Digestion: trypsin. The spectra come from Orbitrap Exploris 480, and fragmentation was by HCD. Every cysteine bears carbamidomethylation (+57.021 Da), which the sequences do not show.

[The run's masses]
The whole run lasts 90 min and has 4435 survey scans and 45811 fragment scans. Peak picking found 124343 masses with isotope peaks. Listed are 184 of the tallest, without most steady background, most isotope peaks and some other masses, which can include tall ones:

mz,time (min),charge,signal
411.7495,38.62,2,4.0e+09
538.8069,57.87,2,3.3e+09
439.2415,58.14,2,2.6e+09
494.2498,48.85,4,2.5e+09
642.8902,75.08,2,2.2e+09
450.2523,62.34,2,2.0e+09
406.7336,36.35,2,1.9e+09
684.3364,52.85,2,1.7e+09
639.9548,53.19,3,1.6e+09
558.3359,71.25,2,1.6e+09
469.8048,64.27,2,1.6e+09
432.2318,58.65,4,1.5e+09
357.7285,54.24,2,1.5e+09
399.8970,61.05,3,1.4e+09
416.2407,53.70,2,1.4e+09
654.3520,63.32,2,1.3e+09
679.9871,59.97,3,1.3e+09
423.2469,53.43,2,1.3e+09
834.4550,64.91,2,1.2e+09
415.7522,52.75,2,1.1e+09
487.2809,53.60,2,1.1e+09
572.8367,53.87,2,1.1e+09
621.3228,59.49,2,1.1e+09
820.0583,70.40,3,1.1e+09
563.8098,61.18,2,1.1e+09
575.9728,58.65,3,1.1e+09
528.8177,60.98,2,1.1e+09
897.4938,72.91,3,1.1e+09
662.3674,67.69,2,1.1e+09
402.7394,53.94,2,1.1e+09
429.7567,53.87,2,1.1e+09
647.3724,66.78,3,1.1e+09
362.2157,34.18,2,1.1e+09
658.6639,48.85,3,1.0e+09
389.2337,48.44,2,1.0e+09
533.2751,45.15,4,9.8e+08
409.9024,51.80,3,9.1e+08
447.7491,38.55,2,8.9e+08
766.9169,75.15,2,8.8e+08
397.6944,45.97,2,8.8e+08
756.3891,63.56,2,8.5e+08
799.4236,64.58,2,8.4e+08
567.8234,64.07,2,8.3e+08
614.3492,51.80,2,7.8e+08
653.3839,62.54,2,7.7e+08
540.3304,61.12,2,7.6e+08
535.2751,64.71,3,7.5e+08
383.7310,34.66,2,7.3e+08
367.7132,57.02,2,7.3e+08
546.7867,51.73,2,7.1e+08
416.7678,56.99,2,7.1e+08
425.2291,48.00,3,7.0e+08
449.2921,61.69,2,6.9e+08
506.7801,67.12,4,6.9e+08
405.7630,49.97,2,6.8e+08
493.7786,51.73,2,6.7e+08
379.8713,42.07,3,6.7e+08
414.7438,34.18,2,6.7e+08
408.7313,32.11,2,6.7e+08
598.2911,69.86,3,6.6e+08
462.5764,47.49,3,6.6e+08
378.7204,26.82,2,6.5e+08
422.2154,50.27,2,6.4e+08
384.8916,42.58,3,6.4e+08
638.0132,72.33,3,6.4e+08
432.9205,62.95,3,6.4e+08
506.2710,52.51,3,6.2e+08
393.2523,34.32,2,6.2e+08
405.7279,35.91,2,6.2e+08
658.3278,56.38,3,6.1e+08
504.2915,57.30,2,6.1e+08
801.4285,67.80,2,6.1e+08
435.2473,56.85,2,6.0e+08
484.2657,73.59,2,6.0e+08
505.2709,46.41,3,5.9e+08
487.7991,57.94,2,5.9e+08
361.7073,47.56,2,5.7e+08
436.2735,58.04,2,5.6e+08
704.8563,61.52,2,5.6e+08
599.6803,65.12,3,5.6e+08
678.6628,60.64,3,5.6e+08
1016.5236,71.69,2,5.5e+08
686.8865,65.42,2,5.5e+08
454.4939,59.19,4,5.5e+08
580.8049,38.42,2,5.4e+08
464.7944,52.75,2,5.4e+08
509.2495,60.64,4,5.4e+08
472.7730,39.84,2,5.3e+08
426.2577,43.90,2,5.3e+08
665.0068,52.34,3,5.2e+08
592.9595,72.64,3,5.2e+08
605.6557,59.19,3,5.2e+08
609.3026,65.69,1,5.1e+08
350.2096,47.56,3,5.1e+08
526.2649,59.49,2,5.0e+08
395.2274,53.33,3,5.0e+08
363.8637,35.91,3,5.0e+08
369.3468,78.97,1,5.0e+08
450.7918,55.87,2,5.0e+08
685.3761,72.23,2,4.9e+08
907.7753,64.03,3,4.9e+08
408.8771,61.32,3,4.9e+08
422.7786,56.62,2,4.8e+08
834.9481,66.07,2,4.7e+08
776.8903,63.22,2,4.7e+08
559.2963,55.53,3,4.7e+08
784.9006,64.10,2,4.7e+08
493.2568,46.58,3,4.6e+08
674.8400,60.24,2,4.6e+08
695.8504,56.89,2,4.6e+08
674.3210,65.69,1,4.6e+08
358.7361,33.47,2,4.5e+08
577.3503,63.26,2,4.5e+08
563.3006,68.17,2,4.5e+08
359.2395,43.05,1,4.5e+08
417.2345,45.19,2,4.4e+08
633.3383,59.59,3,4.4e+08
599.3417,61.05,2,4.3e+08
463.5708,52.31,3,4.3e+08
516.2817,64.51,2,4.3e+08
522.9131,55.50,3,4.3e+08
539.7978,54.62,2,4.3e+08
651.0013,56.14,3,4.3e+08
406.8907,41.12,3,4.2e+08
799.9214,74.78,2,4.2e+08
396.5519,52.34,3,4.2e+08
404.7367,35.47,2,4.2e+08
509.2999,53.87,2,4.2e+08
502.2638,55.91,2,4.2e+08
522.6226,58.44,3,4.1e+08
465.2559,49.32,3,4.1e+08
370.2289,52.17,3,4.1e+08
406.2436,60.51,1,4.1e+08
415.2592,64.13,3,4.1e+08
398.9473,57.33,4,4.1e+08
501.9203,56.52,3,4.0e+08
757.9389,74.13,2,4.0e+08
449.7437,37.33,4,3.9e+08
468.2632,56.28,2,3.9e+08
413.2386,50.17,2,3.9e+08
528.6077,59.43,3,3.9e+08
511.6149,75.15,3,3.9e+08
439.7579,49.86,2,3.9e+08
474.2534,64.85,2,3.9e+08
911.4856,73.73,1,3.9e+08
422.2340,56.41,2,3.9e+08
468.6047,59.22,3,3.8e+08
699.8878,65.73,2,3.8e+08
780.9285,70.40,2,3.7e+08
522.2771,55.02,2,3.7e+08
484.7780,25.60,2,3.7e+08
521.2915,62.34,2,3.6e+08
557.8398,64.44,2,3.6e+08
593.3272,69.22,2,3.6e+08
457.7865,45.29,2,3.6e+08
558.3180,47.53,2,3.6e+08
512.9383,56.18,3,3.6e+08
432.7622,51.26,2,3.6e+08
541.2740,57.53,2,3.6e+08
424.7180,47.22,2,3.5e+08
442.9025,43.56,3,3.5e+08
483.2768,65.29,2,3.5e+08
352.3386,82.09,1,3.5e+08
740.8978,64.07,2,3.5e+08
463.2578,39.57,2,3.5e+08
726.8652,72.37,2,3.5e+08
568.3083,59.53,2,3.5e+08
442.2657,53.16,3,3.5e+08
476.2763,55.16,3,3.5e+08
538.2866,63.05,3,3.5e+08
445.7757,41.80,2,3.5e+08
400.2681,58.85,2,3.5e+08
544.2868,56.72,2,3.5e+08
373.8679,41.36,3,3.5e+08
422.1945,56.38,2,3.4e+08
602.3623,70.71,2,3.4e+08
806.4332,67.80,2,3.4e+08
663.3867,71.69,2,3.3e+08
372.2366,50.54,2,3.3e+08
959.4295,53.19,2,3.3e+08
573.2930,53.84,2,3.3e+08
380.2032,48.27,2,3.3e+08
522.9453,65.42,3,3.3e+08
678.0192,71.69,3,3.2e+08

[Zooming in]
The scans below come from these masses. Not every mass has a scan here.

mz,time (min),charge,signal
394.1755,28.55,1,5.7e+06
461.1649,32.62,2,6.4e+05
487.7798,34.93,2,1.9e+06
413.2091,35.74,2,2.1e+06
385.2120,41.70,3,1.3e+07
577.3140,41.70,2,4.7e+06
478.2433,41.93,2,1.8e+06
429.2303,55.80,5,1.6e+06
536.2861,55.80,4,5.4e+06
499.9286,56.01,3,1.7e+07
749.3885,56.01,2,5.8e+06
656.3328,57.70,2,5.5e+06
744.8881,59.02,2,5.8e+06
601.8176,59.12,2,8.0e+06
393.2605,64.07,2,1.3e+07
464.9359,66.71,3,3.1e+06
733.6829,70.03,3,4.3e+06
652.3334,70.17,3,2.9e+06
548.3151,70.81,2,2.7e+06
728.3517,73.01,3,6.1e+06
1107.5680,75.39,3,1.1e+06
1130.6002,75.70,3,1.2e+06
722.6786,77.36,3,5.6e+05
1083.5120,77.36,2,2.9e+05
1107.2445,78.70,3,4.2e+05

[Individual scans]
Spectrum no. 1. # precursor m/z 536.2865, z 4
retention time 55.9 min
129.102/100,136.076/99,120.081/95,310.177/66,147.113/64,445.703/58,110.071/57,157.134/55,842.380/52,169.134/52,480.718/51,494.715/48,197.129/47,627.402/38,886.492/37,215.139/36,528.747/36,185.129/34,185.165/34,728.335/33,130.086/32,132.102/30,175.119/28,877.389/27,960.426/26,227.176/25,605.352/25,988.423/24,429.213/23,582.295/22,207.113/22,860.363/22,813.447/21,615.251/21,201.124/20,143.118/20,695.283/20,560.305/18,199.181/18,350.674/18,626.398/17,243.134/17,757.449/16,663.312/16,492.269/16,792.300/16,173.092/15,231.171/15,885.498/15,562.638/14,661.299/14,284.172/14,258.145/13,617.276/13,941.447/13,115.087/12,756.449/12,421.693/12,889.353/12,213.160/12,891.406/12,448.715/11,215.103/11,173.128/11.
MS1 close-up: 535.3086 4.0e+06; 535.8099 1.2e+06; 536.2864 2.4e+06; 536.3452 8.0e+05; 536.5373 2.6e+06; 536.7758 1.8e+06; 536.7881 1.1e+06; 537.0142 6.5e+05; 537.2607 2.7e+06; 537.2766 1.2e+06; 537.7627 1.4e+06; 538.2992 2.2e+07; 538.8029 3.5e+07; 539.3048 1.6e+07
Ion assignments: [(110.071, "imm H"), (129.102, "y(1)-H2O+"), (130.086, "y(1)-NH3+"), (147.113, "y(1)+"), (215.139, "a(2)+"), (243.134, "b(2)+"), (284.172, "y(2)+"), (492.269, "y(4)+"), (562.638, "y(14)+++"), (605.352, "y(5)+")]
Candidate: ELVDPKEEQLDQILAHHK - 85%

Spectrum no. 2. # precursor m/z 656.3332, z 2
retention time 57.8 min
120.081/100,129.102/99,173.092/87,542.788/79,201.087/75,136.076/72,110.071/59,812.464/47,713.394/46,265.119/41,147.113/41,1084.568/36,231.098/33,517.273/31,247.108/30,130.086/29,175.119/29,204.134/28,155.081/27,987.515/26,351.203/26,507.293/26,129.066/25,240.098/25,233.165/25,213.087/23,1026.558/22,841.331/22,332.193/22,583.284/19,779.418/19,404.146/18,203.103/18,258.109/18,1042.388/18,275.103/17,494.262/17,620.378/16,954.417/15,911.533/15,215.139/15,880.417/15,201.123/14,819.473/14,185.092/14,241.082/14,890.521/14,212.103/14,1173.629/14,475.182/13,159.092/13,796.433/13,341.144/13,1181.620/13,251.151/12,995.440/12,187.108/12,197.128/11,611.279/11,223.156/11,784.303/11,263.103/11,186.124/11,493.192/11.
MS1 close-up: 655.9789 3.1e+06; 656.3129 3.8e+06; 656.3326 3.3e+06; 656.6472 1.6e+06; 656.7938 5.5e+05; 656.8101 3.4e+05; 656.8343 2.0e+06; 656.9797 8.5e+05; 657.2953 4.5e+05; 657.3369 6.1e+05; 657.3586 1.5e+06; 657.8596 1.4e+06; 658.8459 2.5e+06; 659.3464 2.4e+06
Ion assignments: [(120.081, "imm F"), (129.102, "y(1)-H2O+"), (130.086, "y(1)-NH3+"), (136.076, "imm Y"), (147.113, "y(1)+"), (186.124, "y(2)-H2O+"), (187.108, "y(2)-NH3+"), (204.134, "y(2)+"), (265.119, "a(2)+"), (275.103, "b(2)-H2O+"), (351.203, "y(3)+"), (404.146, "b(3)-H2O+"), (475.182, "b(4)-H2O+"), (493.192, "b(4)+"), (507.293, "y(5)+"), (620.378, "y(6)+"), (819.473, "y(8)+")]
Candidate: EYEAAQIGVFGK - 99%

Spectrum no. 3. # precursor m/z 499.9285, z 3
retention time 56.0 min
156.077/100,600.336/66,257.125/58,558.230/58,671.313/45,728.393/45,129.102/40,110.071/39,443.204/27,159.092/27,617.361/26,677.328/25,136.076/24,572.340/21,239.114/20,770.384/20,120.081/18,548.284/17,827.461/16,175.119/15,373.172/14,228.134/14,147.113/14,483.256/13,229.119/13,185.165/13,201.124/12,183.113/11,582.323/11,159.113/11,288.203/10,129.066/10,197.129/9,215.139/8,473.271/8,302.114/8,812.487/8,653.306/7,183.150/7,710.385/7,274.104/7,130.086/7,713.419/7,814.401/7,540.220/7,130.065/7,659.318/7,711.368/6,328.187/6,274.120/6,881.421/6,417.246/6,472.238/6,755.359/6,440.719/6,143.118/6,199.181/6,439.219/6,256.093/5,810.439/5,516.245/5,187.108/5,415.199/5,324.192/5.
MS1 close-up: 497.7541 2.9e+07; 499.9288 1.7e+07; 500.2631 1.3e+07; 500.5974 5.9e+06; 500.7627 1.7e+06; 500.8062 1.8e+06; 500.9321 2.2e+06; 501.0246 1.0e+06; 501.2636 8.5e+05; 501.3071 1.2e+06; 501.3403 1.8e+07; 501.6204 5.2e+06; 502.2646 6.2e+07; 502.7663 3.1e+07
Ion assignments: [(110.071, "imm H"), (129.066, "y(2)++"), (156.077, "y(1)+"), (159.092, "imm W"), (201.124, "int EV-CO"), (228.134, "int VQ"), (229.119, "int EV"), (239.114, "y(2)-H2O+"), (256.093, "int GSE-H2O"), (257.125, "y(2)+"), (274.104, "int GSE"), (274.120, "int DW-CO"), (302.114, "int DW"), (328.187, "int VID"), (373.172, "int VGSE"), (415.199, "int IDW"), (440.719, "y(7)-H2O++"), (443.204, "y(3)+"), (483.256, "b(5)-H2O+"), (516.245, "int IDWT"), (540.220, "y(4)-H2O+"), (558.230, "y(4)+"), (572.340, "a(6)+"), (582.323, "b(6)-H2O+"), (600.336, "b(6)+"), (653.306, "y(5)-H2O+"), (671.313, "y(5)+"), (710.385, "b(7)-H2O+"), (711.368, "b(7)-NH3+"), (728.393, "b(7)+"), (770.384, "y(6)+"), (810.439, "b(8)-NH3+"), (827.461, "b(8)+"), (881.421, "y(7)-NH3+")]
Candidate: KVGSEVQVIDWTH - 99%

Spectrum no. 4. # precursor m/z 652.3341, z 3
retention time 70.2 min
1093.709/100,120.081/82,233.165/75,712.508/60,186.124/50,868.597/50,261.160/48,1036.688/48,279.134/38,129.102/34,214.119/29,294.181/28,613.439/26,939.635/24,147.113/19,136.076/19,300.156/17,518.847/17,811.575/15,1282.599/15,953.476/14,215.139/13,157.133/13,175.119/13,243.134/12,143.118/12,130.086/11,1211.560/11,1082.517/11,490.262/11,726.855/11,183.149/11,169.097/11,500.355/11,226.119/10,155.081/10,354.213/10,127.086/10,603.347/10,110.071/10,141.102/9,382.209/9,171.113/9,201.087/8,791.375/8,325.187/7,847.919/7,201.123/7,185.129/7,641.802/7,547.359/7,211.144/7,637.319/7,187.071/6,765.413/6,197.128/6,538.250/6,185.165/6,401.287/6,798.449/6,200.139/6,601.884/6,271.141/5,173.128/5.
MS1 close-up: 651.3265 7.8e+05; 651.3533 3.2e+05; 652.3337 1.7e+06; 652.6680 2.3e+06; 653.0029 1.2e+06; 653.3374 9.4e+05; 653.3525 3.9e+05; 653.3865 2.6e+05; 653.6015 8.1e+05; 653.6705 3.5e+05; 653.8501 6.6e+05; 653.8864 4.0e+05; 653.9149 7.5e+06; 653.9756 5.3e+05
Ion assignments: [(120.081, "imm F"), (129.102, "y(1)-H2O+"), (130.086, "y(1)-NH3+"), (147.113, "y(1)+"), (233.165, "a(2)+"), (261.160, "b(2)+"), (294.181, "y(2)+"), (300.156, "int LEG"), (538.250, "y(4)+"), (637.319, "y(5)+"), (641.802, "y(11)++"), (726.855, "y(13)++"), (765.413, "y(6)+"), (791.375, "y(14)++"), (847.919, "y(15)++"), (953.476, "y(8)+"), (1082.517, "y(9)+"), (1211.560, "y(10)+"), (1282.599, "y(11)+")]
Candidate: LFLEGLAEEGMKVEDFK - 99%

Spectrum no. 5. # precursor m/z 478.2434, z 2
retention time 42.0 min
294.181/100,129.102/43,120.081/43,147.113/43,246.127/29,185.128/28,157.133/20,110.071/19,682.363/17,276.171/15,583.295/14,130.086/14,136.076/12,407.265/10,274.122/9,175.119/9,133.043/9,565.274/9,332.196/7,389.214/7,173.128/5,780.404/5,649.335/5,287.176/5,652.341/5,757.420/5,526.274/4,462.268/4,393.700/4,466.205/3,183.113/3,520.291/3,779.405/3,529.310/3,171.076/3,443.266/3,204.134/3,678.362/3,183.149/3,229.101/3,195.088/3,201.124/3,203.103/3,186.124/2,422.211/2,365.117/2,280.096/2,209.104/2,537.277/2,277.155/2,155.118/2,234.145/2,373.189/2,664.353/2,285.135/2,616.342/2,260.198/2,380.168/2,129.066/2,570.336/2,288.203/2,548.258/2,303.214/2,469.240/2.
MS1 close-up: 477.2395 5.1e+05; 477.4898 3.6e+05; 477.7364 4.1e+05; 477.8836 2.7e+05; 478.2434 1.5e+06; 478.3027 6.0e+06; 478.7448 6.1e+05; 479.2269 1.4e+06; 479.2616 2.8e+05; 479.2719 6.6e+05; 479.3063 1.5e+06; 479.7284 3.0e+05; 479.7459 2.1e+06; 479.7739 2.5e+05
Ion assignments: [(110.071, "imm H"), (129.102, "y(1)-H2O+"), (130.086, "y(1)-NH3+"), (133.043, "a(1)+"), (147.113, "y(1)+"), (186.124, "y(2)-H2O+"), (204.134, "y(2)+"), (246.127, "a(2)+"), (274.122, "b(2)+"), (332.196, "y(4)+"), (373.189, "b(3)+"), (389.214, "y(5)+"), (469.240, "p-H2O++"), (526.274, "y(6)+"), (583.295, "y(7)+"), (682.363, "y(8)+")]
Candidate: CLVGHGGAGK - 99%

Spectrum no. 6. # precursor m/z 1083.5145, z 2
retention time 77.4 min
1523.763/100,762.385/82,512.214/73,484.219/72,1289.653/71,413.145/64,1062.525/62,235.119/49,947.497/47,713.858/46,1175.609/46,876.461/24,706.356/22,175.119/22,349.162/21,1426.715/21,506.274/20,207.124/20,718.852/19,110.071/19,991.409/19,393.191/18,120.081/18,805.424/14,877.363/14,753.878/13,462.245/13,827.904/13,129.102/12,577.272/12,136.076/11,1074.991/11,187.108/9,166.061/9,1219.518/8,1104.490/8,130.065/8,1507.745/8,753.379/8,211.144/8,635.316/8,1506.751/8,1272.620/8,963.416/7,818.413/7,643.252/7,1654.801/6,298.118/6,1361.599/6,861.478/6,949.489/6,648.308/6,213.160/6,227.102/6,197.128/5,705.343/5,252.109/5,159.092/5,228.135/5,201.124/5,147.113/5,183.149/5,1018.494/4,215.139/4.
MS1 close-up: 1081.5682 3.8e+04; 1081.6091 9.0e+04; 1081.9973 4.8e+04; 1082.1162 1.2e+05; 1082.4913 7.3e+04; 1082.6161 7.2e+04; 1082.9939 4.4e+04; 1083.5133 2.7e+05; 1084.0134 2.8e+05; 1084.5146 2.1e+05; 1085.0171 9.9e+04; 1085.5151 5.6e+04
Ion assignments: [(110.071, "imm H"), (159.092, "imm W"), (175.119, "y(1)+"), (207.124, "int PH-CO"), (228.135, "int NI"), (235.119, "int PH"), (252.109, "int HN"), (298.118, "b(2)+"), (349.162, "int PHN"), (393.191, "y(3)+"), (413.145, "b(3)+"), (462.245, "int PHNI"), (484.219, "a(4)+"), (506.274, "y(4)+"), (512.214, "b(4)+"), (577.272, "int PHNID"), (635.316, "y(5)+"), (643.252, "b(5)+"), (648.308, "int PHNIDA"), (705.343, "y(13)-NH3++"), (706.356, "y(6)+"), (713.858, "y(13)++"), (753.379, "y(14)-H2O++"), (753.878, "y(14)-NH3++"), (762.385, "y(14)++"), (805.424, "y(7)+"), (827.904, "y(15)++"), (876.461, "y(8)+"), (877.363, "b(7)+"), (947.497, "y(9)+"), (963.416, "a(8)+"), (991.409, "b(8)+"), (1062.525, "y(10)+"), (1074.991, "p-NH3++"), (1104.490, "b(9)+"), (1175.609, "y(11)+"), (1219.518, "b(10)+"), (1272.620, "y(12)-NH3+"), (1289.653, "y(12)+"), (1361.599, "b(12)+"), (1426.715, "y(13)+"), (1523.763, "y(14)+"), (1654.801, "y(15)+")]
Candidate: [Gln->pyro-Glu]-QWDVMPHNIDAAVAEIMSR - 99%

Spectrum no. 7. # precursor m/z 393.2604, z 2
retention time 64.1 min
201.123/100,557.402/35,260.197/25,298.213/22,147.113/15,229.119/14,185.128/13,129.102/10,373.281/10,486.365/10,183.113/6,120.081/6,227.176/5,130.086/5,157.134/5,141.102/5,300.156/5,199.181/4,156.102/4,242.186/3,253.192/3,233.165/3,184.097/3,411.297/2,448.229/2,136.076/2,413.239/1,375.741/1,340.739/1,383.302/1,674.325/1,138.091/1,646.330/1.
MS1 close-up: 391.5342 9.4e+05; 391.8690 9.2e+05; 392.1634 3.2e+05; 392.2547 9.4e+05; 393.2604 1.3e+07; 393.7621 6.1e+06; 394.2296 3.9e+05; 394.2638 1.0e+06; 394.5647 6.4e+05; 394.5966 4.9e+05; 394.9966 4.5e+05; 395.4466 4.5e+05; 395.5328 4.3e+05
Ion assignments: [(129.102, "y(1)-H2O+"), (130.086, "y(1)-NH3+"), (147.113, "y(1)+"), (157.134, "int LA-CO"), (185.128, "int LA"), (199.181, "int LI-CO"), (201.123, "a(2)+"), (227.176, "int LI"), (229.119, "b(2)+"), (242.186, "y(2)-H2O+"), (260.197, "y(2)+"), (298.213, "int LAL"), (300.156, "b(3)+"), (373.281, "y(3)+"), (411.297, "int LALI"), (413.239, "b(4)+"), (486.365, "y(4)+"), (557.402, "y(5)+")]
Candidate: DLALILK - 95%

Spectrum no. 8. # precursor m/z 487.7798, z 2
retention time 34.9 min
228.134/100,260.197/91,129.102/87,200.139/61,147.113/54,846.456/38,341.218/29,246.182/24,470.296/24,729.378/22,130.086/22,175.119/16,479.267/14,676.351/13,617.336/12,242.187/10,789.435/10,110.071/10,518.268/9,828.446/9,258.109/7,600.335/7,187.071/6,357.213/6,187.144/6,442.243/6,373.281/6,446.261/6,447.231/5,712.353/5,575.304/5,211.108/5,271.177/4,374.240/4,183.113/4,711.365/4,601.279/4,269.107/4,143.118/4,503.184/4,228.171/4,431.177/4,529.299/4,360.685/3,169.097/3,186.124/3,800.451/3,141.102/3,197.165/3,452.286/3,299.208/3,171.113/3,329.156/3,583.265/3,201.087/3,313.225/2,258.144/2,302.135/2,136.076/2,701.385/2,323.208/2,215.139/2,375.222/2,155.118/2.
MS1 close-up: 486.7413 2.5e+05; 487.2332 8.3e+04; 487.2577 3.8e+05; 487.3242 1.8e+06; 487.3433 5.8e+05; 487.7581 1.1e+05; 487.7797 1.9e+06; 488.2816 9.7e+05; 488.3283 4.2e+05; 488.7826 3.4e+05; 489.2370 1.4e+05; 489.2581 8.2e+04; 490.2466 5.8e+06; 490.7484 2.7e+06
Ion assignments: [(129.102, "y(1)-H2O+"), (130.086, "y(1)-NH3+"), (147.113, "y(1)+"), (169.097, "b(2)-NH3+"), (186.124, "b(2)+"), (228.171, "y(2)-H2O+"), (246.182, "y(2)+"), (299.208, "b(3)+"), (302.135, "int TEA"), (357.213, "y(3)-H2O+"), (375.222, "y(3)+"), (431.177, "int TEAE"), (446.261, "y(4)+"), (479.267, "p-NH3++"), (529.299, "b(5)+"), (575.304, "y(5)+"), (600.335, "b(6)+"), (676.351, "y(6)+"), (701.385, "a(7)+"), (711.365, "b(7)-H2O+"), (712.353, "b(7)-NH3+"), (729.378, "b(7)+"), (789.435, "y(7)+"), (800.451, "a(8)+"), (828.446, "b(8)+"), (846.456, "y(8)+")]
Candidate: KGLTEAEVK - 99%

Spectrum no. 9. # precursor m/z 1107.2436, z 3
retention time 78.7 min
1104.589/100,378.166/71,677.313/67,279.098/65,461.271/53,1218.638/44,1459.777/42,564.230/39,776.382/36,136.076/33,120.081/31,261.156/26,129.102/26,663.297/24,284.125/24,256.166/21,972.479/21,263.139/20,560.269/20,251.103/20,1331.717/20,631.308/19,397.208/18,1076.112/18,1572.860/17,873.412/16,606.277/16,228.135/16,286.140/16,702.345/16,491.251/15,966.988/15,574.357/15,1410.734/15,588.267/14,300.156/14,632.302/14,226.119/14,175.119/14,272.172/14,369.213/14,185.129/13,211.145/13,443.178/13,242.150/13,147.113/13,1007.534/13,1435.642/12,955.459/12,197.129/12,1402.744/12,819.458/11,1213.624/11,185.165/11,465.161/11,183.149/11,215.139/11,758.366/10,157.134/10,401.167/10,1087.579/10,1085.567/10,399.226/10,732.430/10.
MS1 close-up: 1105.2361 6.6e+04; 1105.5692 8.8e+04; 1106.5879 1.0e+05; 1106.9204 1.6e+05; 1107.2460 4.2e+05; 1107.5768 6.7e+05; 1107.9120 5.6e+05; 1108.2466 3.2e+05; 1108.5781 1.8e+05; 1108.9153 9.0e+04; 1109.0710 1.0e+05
Ion assignments: [(129.102, "y(1)-H2O+"), (136.076, "imm Y"), (147.113, "y(1)+"), (157.134, "int AI-CO"), (185.129, "int AI"), (197.129, "int VP"), (215.139, "int IT"), (228.135, "int LN"), (242.150, "int LGA"), (251.103, "a(2)+"), (261.156, "y(2)+"), (263.139, "int YV"), (279.098, "b(2)+"), (284.125, "int PDA"), (286.140, "int DAV"), (300.156, "int IDA"), (378.166, "b(3)+"), (397.208, "int PDAI"), (399.226, "int VIDA"), (461.271, "y(4)+"), (491.251, "b(4)+"), (560.269, "int PDAIY"), (574.357, "y(5)+"), (588.267, "b(5)-H2O+"), (606.277, "b(5)+"), (631.308, "int PDAIYA"), (677.313, "b(6)+"), (732.430, "y(7)+"), (758.366, "b(7)-H2O+"), (776.382, "b(7)+"), (819.458, "y(8)+"), (1007.534, "y(10)+"), (1104.589, "y(11)+"), (1218.638, "y(12)+"), (1331.717, "y(13)+"), (1402.744, "y(14)+"), (1459.777, "y(15)+"), (1572.860, "y(16)+")]
Candidate: DYVIDAVPDAIYAANGVLGALNPSTSSAITVNK - 99%

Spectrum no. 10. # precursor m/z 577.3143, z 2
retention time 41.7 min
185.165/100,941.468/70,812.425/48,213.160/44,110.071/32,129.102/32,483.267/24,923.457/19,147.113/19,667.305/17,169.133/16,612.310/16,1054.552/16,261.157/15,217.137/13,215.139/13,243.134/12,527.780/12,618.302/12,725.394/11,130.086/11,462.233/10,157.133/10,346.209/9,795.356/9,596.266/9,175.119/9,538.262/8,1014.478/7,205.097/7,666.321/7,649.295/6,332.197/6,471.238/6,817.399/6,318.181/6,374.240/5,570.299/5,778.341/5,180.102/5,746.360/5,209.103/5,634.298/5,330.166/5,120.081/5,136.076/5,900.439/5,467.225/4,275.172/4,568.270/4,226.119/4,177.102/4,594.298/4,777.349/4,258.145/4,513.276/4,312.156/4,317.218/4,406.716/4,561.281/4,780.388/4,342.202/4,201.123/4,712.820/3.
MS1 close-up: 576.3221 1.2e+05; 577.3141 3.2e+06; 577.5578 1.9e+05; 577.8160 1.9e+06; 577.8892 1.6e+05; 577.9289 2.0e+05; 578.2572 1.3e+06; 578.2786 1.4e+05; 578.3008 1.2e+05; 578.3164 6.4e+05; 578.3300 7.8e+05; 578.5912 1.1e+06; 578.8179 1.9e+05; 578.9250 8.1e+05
Ion assignments: [(110.071, "imm H"), (129.102, "y(1)-H2O+"), (130.086, "y(1)-NH3+"), (147.113, "y(1)+"), (185.165, "a(2)+"), (201.123, "int SL"), (209.103, "int HA"), (213.160, "b(2)+"), (215.139, "int LE-CO"), (243.134, "int LE"), (258.145, "y(2)-NH3+"), (275.172, "y(2)+"), (312.156, "int LES-H2O"), (330.166, "int LES"), (342.202, "b(3)+"), (346.209, "y(3)+"), (406.716, "y(7)++"), (462.233, "y(8)-H2O++"), (467.225, "int SLEH"), (471.238, "y(8)++"), (483.267, "y(4)+"), (527.780, "y(9)++"), (594.298, "y(5)-H2O+"), (612.310, "y(5)+"), (725.394, "y(6)+"), (812.425, "y(7)+"), (923.457, "y(8)-H2O+"), (941.468, "y(8)+"), (1054.552, "y(9)+")]
Candidate: VLESLEHAQK - 99%

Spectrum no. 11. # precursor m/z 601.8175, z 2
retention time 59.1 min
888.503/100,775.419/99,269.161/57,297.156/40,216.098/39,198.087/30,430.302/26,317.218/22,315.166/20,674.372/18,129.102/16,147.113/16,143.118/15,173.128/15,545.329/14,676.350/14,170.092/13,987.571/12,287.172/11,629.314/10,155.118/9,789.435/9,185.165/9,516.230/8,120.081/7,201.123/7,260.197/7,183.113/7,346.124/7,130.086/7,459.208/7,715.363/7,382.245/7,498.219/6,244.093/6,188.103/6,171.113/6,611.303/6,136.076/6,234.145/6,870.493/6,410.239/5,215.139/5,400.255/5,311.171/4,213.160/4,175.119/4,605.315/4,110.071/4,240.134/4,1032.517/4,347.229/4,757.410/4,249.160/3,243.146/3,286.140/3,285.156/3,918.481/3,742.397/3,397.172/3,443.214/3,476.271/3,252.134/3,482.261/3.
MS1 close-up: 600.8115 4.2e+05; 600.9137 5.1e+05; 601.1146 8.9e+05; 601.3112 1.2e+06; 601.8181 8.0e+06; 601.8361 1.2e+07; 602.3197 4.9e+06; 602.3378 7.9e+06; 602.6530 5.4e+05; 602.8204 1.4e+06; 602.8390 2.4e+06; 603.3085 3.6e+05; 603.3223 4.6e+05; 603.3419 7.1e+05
Ion assignments: [(129.102, "y(1)-H2O+"), (130.086, "y(1)-NH3+"), (143.118, "a(2)+"), (147.113, "y(1)+"), (171.113, "b(2)+"), (234.145, "y(2)+"), (285.156, "b(3)+"), (347.229, "y(3)+"), (397.172, "b(4)-NH3+"), (476.271, "y(4)+"), (605.315, "y(5)+"), (676.350, "y(6)+"), (789.435, "y(7)+"), (918.481, "y(8)+"), (1032.517, "y(9)+")]
Candidate: GLNELAEEISK - 90%

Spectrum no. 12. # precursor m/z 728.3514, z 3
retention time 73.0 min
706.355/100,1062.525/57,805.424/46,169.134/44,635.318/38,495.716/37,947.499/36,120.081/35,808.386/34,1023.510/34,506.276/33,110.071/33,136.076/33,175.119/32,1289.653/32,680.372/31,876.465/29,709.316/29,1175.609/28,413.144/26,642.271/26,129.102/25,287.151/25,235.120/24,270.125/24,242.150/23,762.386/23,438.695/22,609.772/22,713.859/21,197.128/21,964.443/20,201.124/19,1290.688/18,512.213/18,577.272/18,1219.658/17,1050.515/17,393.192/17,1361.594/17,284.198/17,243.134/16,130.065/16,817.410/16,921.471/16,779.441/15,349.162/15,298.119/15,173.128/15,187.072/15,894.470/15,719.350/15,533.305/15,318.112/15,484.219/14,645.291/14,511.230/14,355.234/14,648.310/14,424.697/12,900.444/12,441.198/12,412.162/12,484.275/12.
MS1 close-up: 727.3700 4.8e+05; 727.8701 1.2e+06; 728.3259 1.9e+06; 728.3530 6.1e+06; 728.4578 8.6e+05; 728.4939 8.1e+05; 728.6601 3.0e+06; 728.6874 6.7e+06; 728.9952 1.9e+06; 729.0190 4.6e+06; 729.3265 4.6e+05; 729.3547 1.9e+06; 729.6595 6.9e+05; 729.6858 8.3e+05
Compared with scan 6, the neutral mass is about 17.02 Da heavier. Shared peaks include that scan's y(7)+, y(8)+, y(9)+, y(10)+, y(11)+, y(12)+, y(13)++ and y(14)++.
Ion assignments: [(110.071, "imm H"), (175.119, "y(1)+"), (187.072, "int DA"), (235.120, "int PH"), (242.150, "int AAV"), (243.134, "int EI"), (287.151, "a(2)+"), (298.119, "b(2)-NH3+"), (349.162, "int PHN"), (393.192, "y(3)+"), (412.162, "b(3)-H2O+"), (413.144, "b(3)-NH3+"), (438.695, "b(7)-H2O++"), (495.716, "b(8)-H2O++"), (506.276, "y(4)+"), (511.230, "b(4)-H2O+"), (512.213, "b(4)-NH3+"), (577.272, "int PHNID"), (609.772, "b(10)-H2O++"), (635.318, "y(5)+"), (642.271, "b(5)-H2O+"), (645.291, "b(11)-H2O++"), (648.310, "int PHNIDA"), (706.355, "y(6)+"), (713.859, "y(13)++"), (762.386, "y(14)++"), (805.424, "y(7)+"), (876.465, "y(8)+"), (947.499, "y(9)+"), (1062.525, "y(10)+"), (1175.609, "y(11)+"), (1289.653, "y(12)+"), (1361.594, "b(12)-NH3+")]
Candidate: QWDVMPHNIDAAVAEIMSR - 99%

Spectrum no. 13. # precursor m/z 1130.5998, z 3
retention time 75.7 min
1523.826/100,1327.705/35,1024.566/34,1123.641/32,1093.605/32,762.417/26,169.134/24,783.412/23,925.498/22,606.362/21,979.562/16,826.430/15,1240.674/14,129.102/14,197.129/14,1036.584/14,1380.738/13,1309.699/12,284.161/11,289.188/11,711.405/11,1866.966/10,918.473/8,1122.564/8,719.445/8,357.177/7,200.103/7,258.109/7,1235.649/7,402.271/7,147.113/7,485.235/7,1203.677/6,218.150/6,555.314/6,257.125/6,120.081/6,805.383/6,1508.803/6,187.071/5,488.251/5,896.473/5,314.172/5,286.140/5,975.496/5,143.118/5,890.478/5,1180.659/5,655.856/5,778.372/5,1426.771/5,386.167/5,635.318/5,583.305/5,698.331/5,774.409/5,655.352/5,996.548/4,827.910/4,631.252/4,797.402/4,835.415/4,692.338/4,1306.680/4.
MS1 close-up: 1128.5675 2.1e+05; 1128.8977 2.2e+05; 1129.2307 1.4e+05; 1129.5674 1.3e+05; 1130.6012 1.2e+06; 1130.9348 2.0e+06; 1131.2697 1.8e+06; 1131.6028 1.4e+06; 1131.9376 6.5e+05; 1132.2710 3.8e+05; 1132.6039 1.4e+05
Ion assignments: [(120.081, "imm F"), (129.102, "y(1)-H2O+"), (147.113, "y(1)+"), (169.134, "int PV-CO"), (187.071, "int GE"), (197.129, "int PV"), (200.103, "int AQ"), (218.150, "y(2)+"), (257.125, "int AQG"), (258.109, "int GEA"), (284.161, "int PVS"), (286.140, "int VGE"), (289.188, "y(3)+"), (314.172, "int VDV"), (357.177, "int VGEA"), (386.167, "int GEAQ"), (402.271, "y(4)+"), (488.251, "int PVSFG"), (555.314, "b(5)+"), (583.305, "int PSELGV"), (606.362, "y(6)+"), (655.352, "b(13)++"), (655.856, "b(13)++ iso1"), (711.405, "b(7)+"), (719.445, "y(7)+"), (762.417, "y(15)++"), (774.409, "b(16)-H2O++"), (783.412, "b(16)++"), (826.430, "b(8)+"), (925.498, "b(9)+"), (979.562, "y(9)+"), (1024.566, "b(10)+"), (1036.584, "y(10)+"), (1093.605, "y(11)+"), (1123.641, "b(11)+"), (1180.659, "b(12)+"), (1240.674, "y(12)+"), (1309.699, "b(13)+"), (1327.705, "y(13)+"), (1380.738, "b(14)+"), (1426.771, "y(14)+"), (1508.803, "b(15)+"), (1523.826, "y(15)+"), (1866.966, "b(19)+")]
Candidate: KPSELGVDVVVGEAQGMGIPVSFGGPYLGFIAAK - 99%

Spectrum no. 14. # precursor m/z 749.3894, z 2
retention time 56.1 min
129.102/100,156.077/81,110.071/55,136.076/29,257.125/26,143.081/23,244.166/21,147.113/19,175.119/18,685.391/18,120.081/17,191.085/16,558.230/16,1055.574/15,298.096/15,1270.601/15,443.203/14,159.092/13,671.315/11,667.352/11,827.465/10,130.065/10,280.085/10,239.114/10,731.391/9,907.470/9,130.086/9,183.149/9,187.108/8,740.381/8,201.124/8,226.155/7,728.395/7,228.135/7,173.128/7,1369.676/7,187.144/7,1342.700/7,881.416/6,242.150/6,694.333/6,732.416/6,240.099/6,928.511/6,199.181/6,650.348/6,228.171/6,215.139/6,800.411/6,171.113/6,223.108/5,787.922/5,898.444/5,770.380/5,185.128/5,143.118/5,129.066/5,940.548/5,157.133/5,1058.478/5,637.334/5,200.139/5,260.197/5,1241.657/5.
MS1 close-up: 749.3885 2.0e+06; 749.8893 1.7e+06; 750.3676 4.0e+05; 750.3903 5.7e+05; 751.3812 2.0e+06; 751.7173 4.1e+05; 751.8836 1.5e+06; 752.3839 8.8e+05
The same neutral mass as scan 3, at another charge and at about the same time. Shared peaks include scan 3's b(7)+, b(8)+, y(1)+, y(2)+, y(3)+, y(4)+, y(5)+ and y(6)+.
Ion assignments: [(110.071, "imm H"), (156.077, "y(1)+"), (159.092, "imm W"), (228.171, "b(2)+"), (239.114, "y(2)-H2O+"), (257.125, "y(2)+"), (443.203, "y(3)+"), (558.230, "y(4)+"), (671.315, "y(5)+"), (728.395, "b(7)+"), (740.381, "p-H2O++"), (770.380, "y(6)+"), (827.465, "b(8)+"), (881.416, "y(7)-NH3+"), (898.444, "y(7)+"), (940.548, "b(9)+"), (1055.574, "b(10)+"), (1241.657, "b(11)+"), (1270.601, "y(11)+"), (1342.700, "b(12)+"), (1369.676, "y(12)+")]
Candidate: KVGSEVQVIDWTH - 99%

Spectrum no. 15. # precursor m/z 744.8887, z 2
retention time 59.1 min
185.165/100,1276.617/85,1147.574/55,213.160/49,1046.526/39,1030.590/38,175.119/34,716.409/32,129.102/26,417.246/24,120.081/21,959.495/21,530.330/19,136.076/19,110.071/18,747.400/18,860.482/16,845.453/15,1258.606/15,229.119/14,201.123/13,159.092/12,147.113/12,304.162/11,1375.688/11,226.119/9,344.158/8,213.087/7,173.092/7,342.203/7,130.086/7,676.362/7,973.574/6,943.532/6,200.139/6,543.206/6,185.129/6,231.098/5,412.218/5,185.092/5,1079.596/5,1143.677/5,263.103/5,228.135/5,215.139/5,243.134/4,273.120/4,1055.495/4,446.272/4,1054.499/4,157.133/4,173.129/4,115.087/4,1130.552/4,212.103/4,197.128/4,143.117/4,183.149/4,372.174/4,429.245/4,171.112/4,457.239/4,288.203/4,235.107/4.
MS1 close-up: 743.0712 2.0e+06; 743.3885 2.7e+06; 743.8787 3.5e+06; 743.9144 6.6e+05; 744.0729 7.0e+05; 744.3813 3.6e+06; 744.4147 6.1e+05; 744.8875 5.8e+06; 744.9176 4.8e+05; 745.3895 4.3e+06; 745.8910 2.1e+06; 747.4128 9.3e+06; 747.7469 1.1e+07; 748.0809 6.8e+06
Ion assignments: [(159.092, "imm W"), (175.119, "y(1)+"), (185.165, "a(2)+"), (201.123, "int VE-CO"), (213.087, "int ET-H2O"), (213.160, "b(2)+"), (215.139, "int IE-CO"), (229.119, "int VE"), (231.098, "int ET"), (243.134, "int IE"), (304.162, "y(2)+"), (342.203, "b(3)+"), (417.246, "y(3)+"), (530.330, "y(4)+"), (716.409, "y(5)+"), (845.453, "y(6)+"), (959.495, "y(7)+"), (1046.526, "y(8)+"), (1055.495, "b(9)-NH3+"), (1130.552, "y(9)-NH3+"), (1147.574, "y(9)+"), (1258.606, "y(10)-H2O+"), (1276.617, "y(10)+"), (1375.688, "y(11)+")]
Candidate: IVETSNEWIIER - 99%

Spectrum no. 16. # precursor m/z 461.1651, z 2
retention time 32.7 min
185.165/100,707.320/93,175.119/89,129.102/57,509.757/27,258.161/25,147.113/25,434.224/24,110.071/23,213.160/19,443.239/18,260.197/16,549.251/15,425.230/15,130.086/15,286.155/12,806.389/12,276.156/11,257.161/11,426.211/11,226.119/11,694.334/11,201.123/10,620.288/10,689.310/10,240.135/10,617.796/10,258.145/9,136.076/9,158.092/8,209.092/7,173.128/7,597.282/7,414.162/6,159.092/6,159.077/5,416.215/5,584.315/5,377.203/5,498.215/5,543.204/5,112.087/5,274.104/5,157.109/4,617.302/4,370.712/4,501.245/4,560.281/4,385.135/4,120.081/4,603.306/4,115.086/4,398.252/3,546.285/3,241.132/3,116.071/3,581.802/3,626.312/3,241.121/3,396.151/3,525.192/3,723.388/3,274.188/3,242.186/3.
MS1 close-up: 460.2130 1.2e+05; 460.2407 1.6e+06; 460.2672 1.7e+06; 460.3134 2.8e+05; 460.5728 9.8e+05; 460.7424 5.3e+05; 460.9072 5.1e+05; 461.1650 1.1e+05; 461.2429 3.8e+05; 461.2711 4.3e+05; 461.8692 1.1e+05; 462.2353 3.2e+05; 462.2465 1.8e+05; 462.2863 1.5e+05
Ion assignments: no ion series assigned
Candidate: none found

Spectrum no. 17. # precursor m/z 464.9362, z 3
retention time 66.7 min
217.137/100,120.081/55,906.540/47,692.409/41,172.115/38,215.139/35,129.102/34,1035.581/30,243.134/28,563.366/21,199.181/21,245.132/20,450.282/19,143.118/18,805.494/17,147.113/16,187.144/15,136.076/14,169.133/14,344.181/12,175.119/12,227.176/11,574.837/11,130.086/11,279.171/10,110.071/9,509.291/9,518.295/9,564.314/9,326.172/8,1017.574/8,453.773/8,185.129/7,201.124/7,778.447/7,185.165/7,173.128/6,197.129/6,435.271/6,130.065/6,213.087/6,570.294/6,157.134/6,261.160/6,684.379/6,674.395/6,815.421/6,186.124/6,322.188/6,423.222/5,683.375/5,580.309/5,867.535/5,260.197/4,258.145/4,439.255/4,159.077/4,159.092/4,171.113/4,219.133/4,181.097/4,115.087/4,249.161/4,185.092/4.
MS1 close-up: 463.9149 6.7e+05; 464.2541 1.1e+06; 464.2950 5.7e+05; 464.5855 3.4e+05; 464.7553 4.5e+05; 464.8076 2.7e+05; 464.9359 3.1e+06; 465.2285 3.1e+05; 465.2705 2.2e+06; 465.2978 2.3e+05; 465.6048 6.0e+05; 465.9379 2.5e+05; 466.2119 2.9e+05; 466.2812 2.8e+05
Ion assignments: [(120.081, "imm F"), (129.102, "y(1)-H2O+"), (130.086, "y(1)-NH3+"), (147.113, "y(1)+"), (187.144, "int TL-CO"), (197.129, "int TL-H2O"), (199.181, "int II-CO"), (215.139, "int TL"), (217.137, "a(2)+"), (227.176, "int II"), (243.134, "int IE"), (245.132, "b(2)+"), (261.160, "int IF"), (326.172, "int IET-H2O"), (344.181, "int IET"), (450.282, "y(3)+"), (453.773, "y(7)++"), (509.291, "y(8)-H2O++"), (518.295, "y(8)++"), (563.366, "y(4)+"), (570.294, "b(5)-H2O+"), (574.837, "y(9)++"), (674.395, "y(5)-H2O+"), (683.375, "b(6)-H2O+"), (692.409, "y(5)+"), (805.494, "y(6)+"), (906.540, "y(7)+"), (1017.574, "y(8)-H2O+"), (1035.581, "y(8)+")]
Candidate: MIIETLEIFRK - 99%

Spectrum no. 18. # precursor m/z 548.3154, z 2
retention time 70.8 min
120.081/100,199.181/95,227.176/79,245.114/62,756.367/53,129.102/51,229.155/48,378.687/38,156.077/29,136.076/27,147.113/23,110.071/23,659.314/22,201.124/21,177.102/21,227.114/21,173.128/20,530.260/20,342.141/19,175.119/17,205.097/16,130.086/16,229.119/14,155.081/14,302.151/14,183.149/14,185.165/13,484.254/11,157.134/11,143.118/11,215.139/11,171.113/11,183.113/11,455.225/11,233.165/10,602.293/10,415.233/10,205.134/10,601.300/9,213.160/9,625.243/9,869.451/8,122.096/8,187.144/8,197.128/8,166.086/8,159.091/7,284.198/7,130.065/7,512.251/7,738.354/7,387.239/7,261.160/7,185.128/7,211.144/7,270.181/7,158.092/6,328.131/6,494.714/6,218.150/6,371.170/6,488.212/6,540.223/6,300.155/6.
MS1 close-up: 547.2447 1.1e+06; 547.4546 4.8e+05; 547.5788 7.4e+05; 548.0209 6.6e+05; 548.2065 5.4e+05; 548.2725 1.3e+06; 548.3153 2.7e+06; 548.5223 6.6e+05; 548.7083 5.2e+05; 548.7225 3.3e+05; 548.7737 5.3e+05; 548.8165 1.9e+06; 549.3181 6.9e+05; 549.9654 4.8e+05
Ion assignments: [(110.071, "imm H"), (120.081, "imm F"), (155.081, "int PG"), (156.077, "y(1)+"), (177.102, "int GF-CO"), (183.149, "int LP-CO"), (199.181, "a(2)+"), (201.124, "int ID-CO"), (205.097, "int GF"), (211.144, "int LP"), (227.114, "y(2)+"), (227.176, "b(2)+"), (229.119, "int ID"), (233.165, "int FI-CO"), (261.160, "int FI"), (300.155, "int IDA"), (302.151, "int PGF"), (342.141, "y(3)+"), (378.687, "y(7)++"), (415.233, "int LPGF"), (455.225, "y(4)+"), (530.260, "int PGFID"), (601.300, "int PGFIDA"), (602.293, "y(5)+"), (659.314, "y(6)+"), (738.354, "y(7)-H2O+"), (756.367, "y(7)+"), (869.451, "y(8)+")]
Candidate: LILPGFIDAH - 99%

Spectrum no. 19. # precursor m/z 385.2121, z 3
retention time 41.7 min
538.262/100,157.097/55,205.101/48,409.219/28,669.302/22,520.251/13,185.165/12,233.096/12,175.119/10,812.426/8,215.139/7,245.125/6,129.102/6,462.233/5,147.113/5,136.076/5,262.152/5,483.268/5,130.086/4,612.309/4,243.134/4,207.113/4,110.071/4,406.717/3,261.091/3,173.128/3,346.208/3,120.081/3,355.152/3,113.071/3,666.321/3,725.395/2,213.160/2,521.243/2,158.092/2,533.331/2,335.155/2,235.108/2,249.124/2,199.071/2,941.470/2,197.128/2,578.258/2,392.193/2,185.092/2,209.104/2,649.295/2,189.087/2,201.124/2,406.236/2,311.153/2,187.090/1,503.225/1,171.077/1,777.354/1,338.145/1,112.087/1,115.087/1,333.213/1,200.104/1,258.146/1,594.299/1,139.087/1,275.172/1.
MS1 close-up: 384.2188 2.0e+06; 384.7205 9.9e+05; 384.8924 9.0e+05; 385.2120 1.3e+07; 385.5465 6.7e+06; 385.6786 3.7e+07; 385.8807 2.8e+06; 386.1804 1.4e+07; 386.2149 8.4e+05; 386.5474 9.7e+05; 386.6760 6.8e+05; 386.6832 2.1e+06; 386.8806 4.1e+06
The same neutral mass as scan 10, at another charge and at about the same time. Recurring here: scan 10's y(2)+, y(3)+, y(4)+, y(5)+, y(6)+, y(7)+, y(7)++ and y(8)+.
Ion assignments: [(110.071, "imm H"), (129.102, "y(1)-H2O+"), (130.086, "y(1)-NH3+"), (147.113, "y(1)+"), (185.165, "a(2)+"), (213.160, "b(2)+"), (258.146, "y(2)-NH3+"), (275.172, "y(2)+"), (346.208, "y(3)+"), (406.717, "y(7)++"), (462.233, "y(8)-H2O++"), (483.268, "y(4)+"), (594.299, "y(5)-H2O+"), (612.309, "y(5)+"), (725.395, "y(6)+"), (812.426, "y(7)+"), (941.470, "y(8)+")]
Candidate: VLESLEHAQK - 90%

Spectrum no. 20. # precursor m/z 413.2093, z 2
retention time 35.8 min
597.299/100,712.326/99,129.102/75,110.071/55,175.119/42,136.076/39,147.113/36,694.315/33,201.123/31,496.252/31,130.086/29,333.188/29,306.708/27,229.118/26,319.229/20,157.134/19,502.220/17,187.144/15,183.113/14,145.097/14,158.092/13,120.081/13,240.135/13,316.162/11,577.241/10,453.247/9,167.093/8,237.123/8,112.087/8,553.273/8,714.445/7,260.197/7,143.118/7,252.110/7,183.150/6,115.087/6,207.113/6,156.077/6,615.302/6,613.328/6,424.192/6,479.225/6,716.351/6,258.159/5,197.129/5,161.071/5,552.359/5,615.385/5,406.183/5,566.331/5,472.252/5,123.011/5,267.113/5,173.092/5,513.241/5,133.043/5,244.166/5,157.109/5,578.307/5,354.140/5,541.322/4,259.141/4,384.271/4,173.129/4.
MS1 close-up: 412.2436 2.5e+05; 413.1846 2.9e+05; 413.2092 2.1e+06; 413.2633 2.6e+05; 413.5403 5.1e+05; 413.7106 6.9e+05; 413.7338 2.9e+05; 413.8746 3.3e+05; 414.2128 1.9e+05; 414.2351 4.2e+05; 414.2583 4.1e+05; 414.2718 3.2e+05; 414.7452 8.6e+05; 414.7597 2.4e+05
Ion assignments: [(112.087, "imm R-NH3"), (136.076, "imm Y"), (157.109, "y(1)-H2O+"), (158.092, "y(1)-NH3+"), (175.119, "y(1)+"), (201.123, "a(2)+"), (229.118, "b(2)+"), (258.159, "y(2)-H2O+"), (259.141, "y(2)-NH3+"), (316.162, "y(3)-NH3+"), (333.188, "y(3)+"), (479.225, "y(4)-NH3+"), (496.252, "y(4)+"), (597.299, "y(5)+"), (694.315, "y(6)-H2O+"), (712.326, "y(6)+")]
Candidate: IDTYGTR - 99%

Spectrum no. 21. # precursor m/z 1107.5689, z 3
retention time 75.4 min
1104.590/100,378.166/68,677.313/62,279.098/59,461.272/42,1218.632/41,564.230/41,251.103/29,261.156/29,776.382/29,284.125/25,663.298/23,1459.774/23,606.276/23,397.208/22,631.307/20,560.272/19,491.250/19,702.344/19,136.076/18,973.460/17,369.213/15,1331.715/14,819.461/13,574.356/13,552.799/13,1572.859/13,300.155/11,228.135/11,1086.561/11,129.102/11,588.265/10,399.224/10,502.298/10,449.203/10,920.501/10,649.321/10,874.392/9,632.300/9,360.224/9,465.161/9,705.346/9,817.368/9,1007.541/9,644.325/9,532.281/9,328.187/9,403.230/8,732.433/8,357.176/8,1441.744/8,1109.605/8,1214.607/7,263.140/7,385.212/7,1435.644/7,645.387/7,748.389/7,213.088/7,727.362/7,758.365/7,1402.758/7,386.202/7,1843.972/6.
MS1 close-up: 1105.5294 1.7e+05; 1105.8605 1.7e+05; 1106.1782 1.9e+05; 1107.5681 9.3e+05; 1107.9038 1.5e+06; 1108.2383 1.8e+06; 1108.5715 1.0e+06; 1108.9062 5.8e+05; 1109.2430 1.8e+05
Relative to scan 9, the neutral mass is about 0.98 Da heavier. The peaks in common include that scan's y(8)+, y(10)+, y(11)+, y(12)+, y(13)+, y(14)+, y(15)+ and y(16)+.
Ion assignments: [(129.102, "y(1)-H2O+"), (136.076, "imm Y"), (213.088, "int PD"), (228.135, "int LN"), (251.103, "a(2)+"), (261.156, "y(2)+"), (263.140, "int YV"), (279.098, "b(2)+"), (284.125, "int PDA"), (300.155, "int IDA"), (328.187, "int VID"), (360.224, "y(3)+"), (378.166, "b(3)+"), (397.208, "int PDAI"), (399.224, "int VIDA"), (461.272, "y(4)+"), (491.250, "b(4)+"), (552.799, "y(11)++"), (560.272, "int PDAIY"), (574.356, "y(5)+"), (588.265, "b(5)-H2O+"), (606.276, "b(5)+"), (631.307, "int PDAIYA"), (645.387, "y(6)+"), (649.321, "a(6)+"), (677.313, "b(6)+"), (732.433, "y(7)+"), (748.389, "a(7)+"), (758.365, "b(7)-H2O+"), (776.382, "b(7)+"), (819.461, "y(8)+"), (920.501, "y(9)+"), (1007.541, "y(10)+"), (1104.590, "y(11)+"), (1218.632, "y(12)+"), (1331.715, "y(13)+"), (1402.758, "y(14)+"), (1459.774, "y(15)+"), (1572.859, "y(16)+"), (1843.972, "y(19)+")]
Candidate: DYVIDAVPDAIYAAN[Deamidated]GVLGALNPSTSSAITVNK - 90%

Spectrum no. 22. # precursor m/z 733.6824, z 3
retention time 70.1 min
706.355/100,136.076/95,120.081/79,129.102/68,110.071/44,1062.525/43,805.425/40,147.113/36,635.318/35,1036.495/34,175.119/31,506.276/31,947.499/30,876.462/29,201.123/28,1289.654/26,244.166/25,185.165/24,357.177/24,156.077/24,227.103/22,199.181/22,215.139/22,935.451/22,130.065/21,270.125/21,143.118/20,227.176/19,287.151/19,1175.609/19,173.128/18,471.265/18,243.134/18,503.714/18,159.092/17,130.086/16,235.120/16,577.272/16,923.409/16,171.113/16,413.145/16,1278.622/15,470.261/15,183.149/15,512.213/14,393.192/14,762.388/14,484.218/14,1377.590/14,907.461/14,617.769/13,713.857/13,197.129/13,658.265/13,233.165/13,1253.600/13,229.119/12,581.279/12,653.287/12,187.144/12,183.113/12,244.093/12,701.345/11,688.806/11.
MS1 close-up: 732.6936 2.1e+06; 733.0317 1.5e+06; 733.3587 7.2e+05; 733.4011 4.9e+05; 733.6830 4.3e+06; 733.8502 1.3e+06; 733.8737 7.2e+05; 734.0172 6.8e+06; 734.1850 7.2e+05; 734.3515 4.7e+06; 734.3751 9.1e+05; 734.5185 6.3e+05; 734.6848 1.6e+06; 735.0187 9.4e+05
Against scan 12, this peptide measures about 15.99 Da heavier. The peaks in common include that scan's y(7)+, y(8)+, y(9)+, y(10)+, y(11)+, y(12)+, y(13)++ and y(14)++.
Ion assignments: [(110.071, "imm H"), (143.118, "int AV-CO"), (159.092, "imm W"), (171.113, "int AV"), (175.119, "y(1)+"), (201.123, "int ID-CO"), (215.139, "int EI-CO"), (229.119, "int ID"), (235.120, "int PH"), (243.134, "int EI"), (287.151, "a(2)+"), (357.177, "int DAAV"), (393.192, "y(3)+"), (413.145, "b(3)-NH3+"), (503.714, "b(8)-H2O++"), (506.276, "y(4)+"), (512.213, "b(4)-NH3+"), (577.272, "int PHNID"), (617.769, "b(10)-H2O++"), (635.318, "y(5)+"), (653.287, "b(11)-H2O++"), (658.265, "b(5)-H2O+"), (688.806, "b(12)-H2O++"), (706.355, "y(6)+"), (713.857, "y(13)++"), (762.388, "y(14)++"), (805.425, "y(7)+"), (876.462, "y(8)+"), (947.499, "y(9)+"), (1062.525, "y(10)+"), (1175.609, "y(11)+"), (1289.654, "y(12)+"), (1377.590, "b(12)-NH3+")]
Candidate: QWDVM[Oxidation]PHNIDAAVAEIMSR - 99%

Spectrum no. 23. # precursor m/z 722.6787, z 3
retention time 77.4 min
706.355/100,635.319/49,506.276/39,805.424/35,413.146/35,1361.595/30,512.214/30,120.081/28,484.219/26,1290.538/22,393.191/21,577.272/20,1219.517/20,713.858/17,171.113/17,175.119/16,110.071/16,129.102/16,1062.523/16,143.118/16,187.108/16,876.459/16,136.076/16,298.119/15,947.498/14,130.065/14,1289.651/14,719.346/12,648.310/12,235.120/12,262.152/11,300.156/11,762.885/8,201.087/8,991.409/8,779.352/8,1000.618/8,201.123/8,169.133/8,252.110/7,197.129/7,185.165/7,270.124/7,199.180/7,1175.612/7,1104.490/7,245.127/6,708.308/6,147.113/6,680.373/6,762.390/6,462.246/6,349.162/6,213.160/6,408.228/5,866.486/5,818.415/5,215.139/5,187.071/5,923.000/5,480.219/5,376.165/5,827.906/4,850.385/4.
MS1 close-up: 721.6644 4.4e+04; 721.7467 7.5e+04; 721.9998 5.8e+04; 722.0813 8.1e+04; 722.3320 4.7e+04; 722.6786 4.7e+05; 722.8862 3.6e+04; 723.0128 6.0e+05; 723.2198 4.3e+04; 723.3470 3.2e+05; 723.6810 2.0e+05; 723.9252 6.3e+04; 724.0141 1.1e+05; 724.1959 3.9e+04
Same neutral mass as scan 6, at another charge and at about the same time. Shared peaks include scan 6's y(8)+, y(9)+, y(10)+, y(11)+, y(12)+, y(13)++, y(14)++ and y(15)++.
Ion assignments: [(110.071, "imm H"), (143.118, "int AV-CO"), (171.113, "int AV"), (175.119, "y(1)+"), (187.071, "int DA"), (201.087, "int AE"), (235.120, "int PH"), (245.127, "y(2)-NH3+"), (252.110, "int HN"), (262.152, "y(2)+"), (270.124, "a(2)+"), (298.119, "b(2)+"), (300.156, "int IDA"), (349.162, "int PHN"), (376.165, "y(3)-NH3+"), (393.191, "y(3)+"), (413.146, "b(3)+"), (462.246, "int PHNI"), (480.219, "int HNID"), (484.219, "a(4)+"), (506.276, "y(4)+"), (512.214, "b(4)+"), (577.272, "int PHNID"), (635.319, "y(5)+"), (648.310, "int PHNIDA"), (706.355, "y(6)+"), (713.858, "y(13)++"), (762.390, "y(14)++"), (762.885, "y(14)++ iso1"), (805.424, "y(7)+"), (827.906, "y(15)++"), (876.459, "y(8)+"), (947.498, "y(9)+"), (991.409, "b(8)+"), (1062.523, "y(10)+"), (1104.490, "b(9)+"), (1175.612, "y(11)+"), (1219.517, "b(10)+"), (1289.651, "y(12)+"), (1361.595, "b(12)+")]
Candidate: [Gln->pyro-Glu]-QWDVMPHNIDAAVAEIMSR - 99%

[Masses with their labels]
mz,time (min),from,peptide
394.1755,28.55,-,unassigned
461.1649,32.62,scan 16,unassigned
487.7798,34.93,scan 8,KGLTEAEVK
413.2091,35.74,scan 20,IDTYGTR
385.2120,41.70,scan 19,VLESLEHAQK
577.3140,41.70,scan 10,VLESLEHAQK
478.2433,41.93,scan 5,CLVGHGGAGK
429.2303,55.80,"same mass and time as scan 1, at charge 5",ELVDPKEEQLDQILAHHK
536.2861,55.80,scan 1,ELVDPKEEQLDQILAHHK
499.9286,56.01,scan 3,KVGSEVQVIDWTH
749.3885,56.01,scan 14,KVGSEVQVIDWTH
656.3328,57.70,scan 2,EYEAAQIGVFGK
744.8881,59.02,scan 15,IVETSNEWIIER
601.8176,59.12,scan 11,GLNELAEEISK
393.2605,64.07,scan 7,DLALILK
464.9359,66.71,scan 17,MIIETLEIFRK
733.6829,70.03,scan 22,QWDVM[Oxidation]PHNIDAAVAEIMSR
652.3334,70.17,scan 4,LFLEGLAEEGMKVEDFK
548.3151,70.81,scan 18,LILPGFIDAH
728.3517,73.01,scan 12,QWDVMPHNIDAAVAEIMSR
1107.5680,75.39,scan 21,DYVIDAVPDAIYAAN[Deamidated]GVLGALNPSTSSAITVNK
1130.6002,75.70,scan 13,KPSELGVDVVVGEAQGMGIPVSFGGPYLGFIAAK
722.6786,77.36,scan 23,[Gln->pyro-Glu]-QWDVMPHNIDAAVAEIMSR
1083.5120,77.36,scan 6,[Gln->pyro-Glu]-QWDVMPHNIDAAVAEIMSR
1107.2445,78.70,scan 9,DYVIDAVPDAIYAANGVLGALNPSTSSAITVNK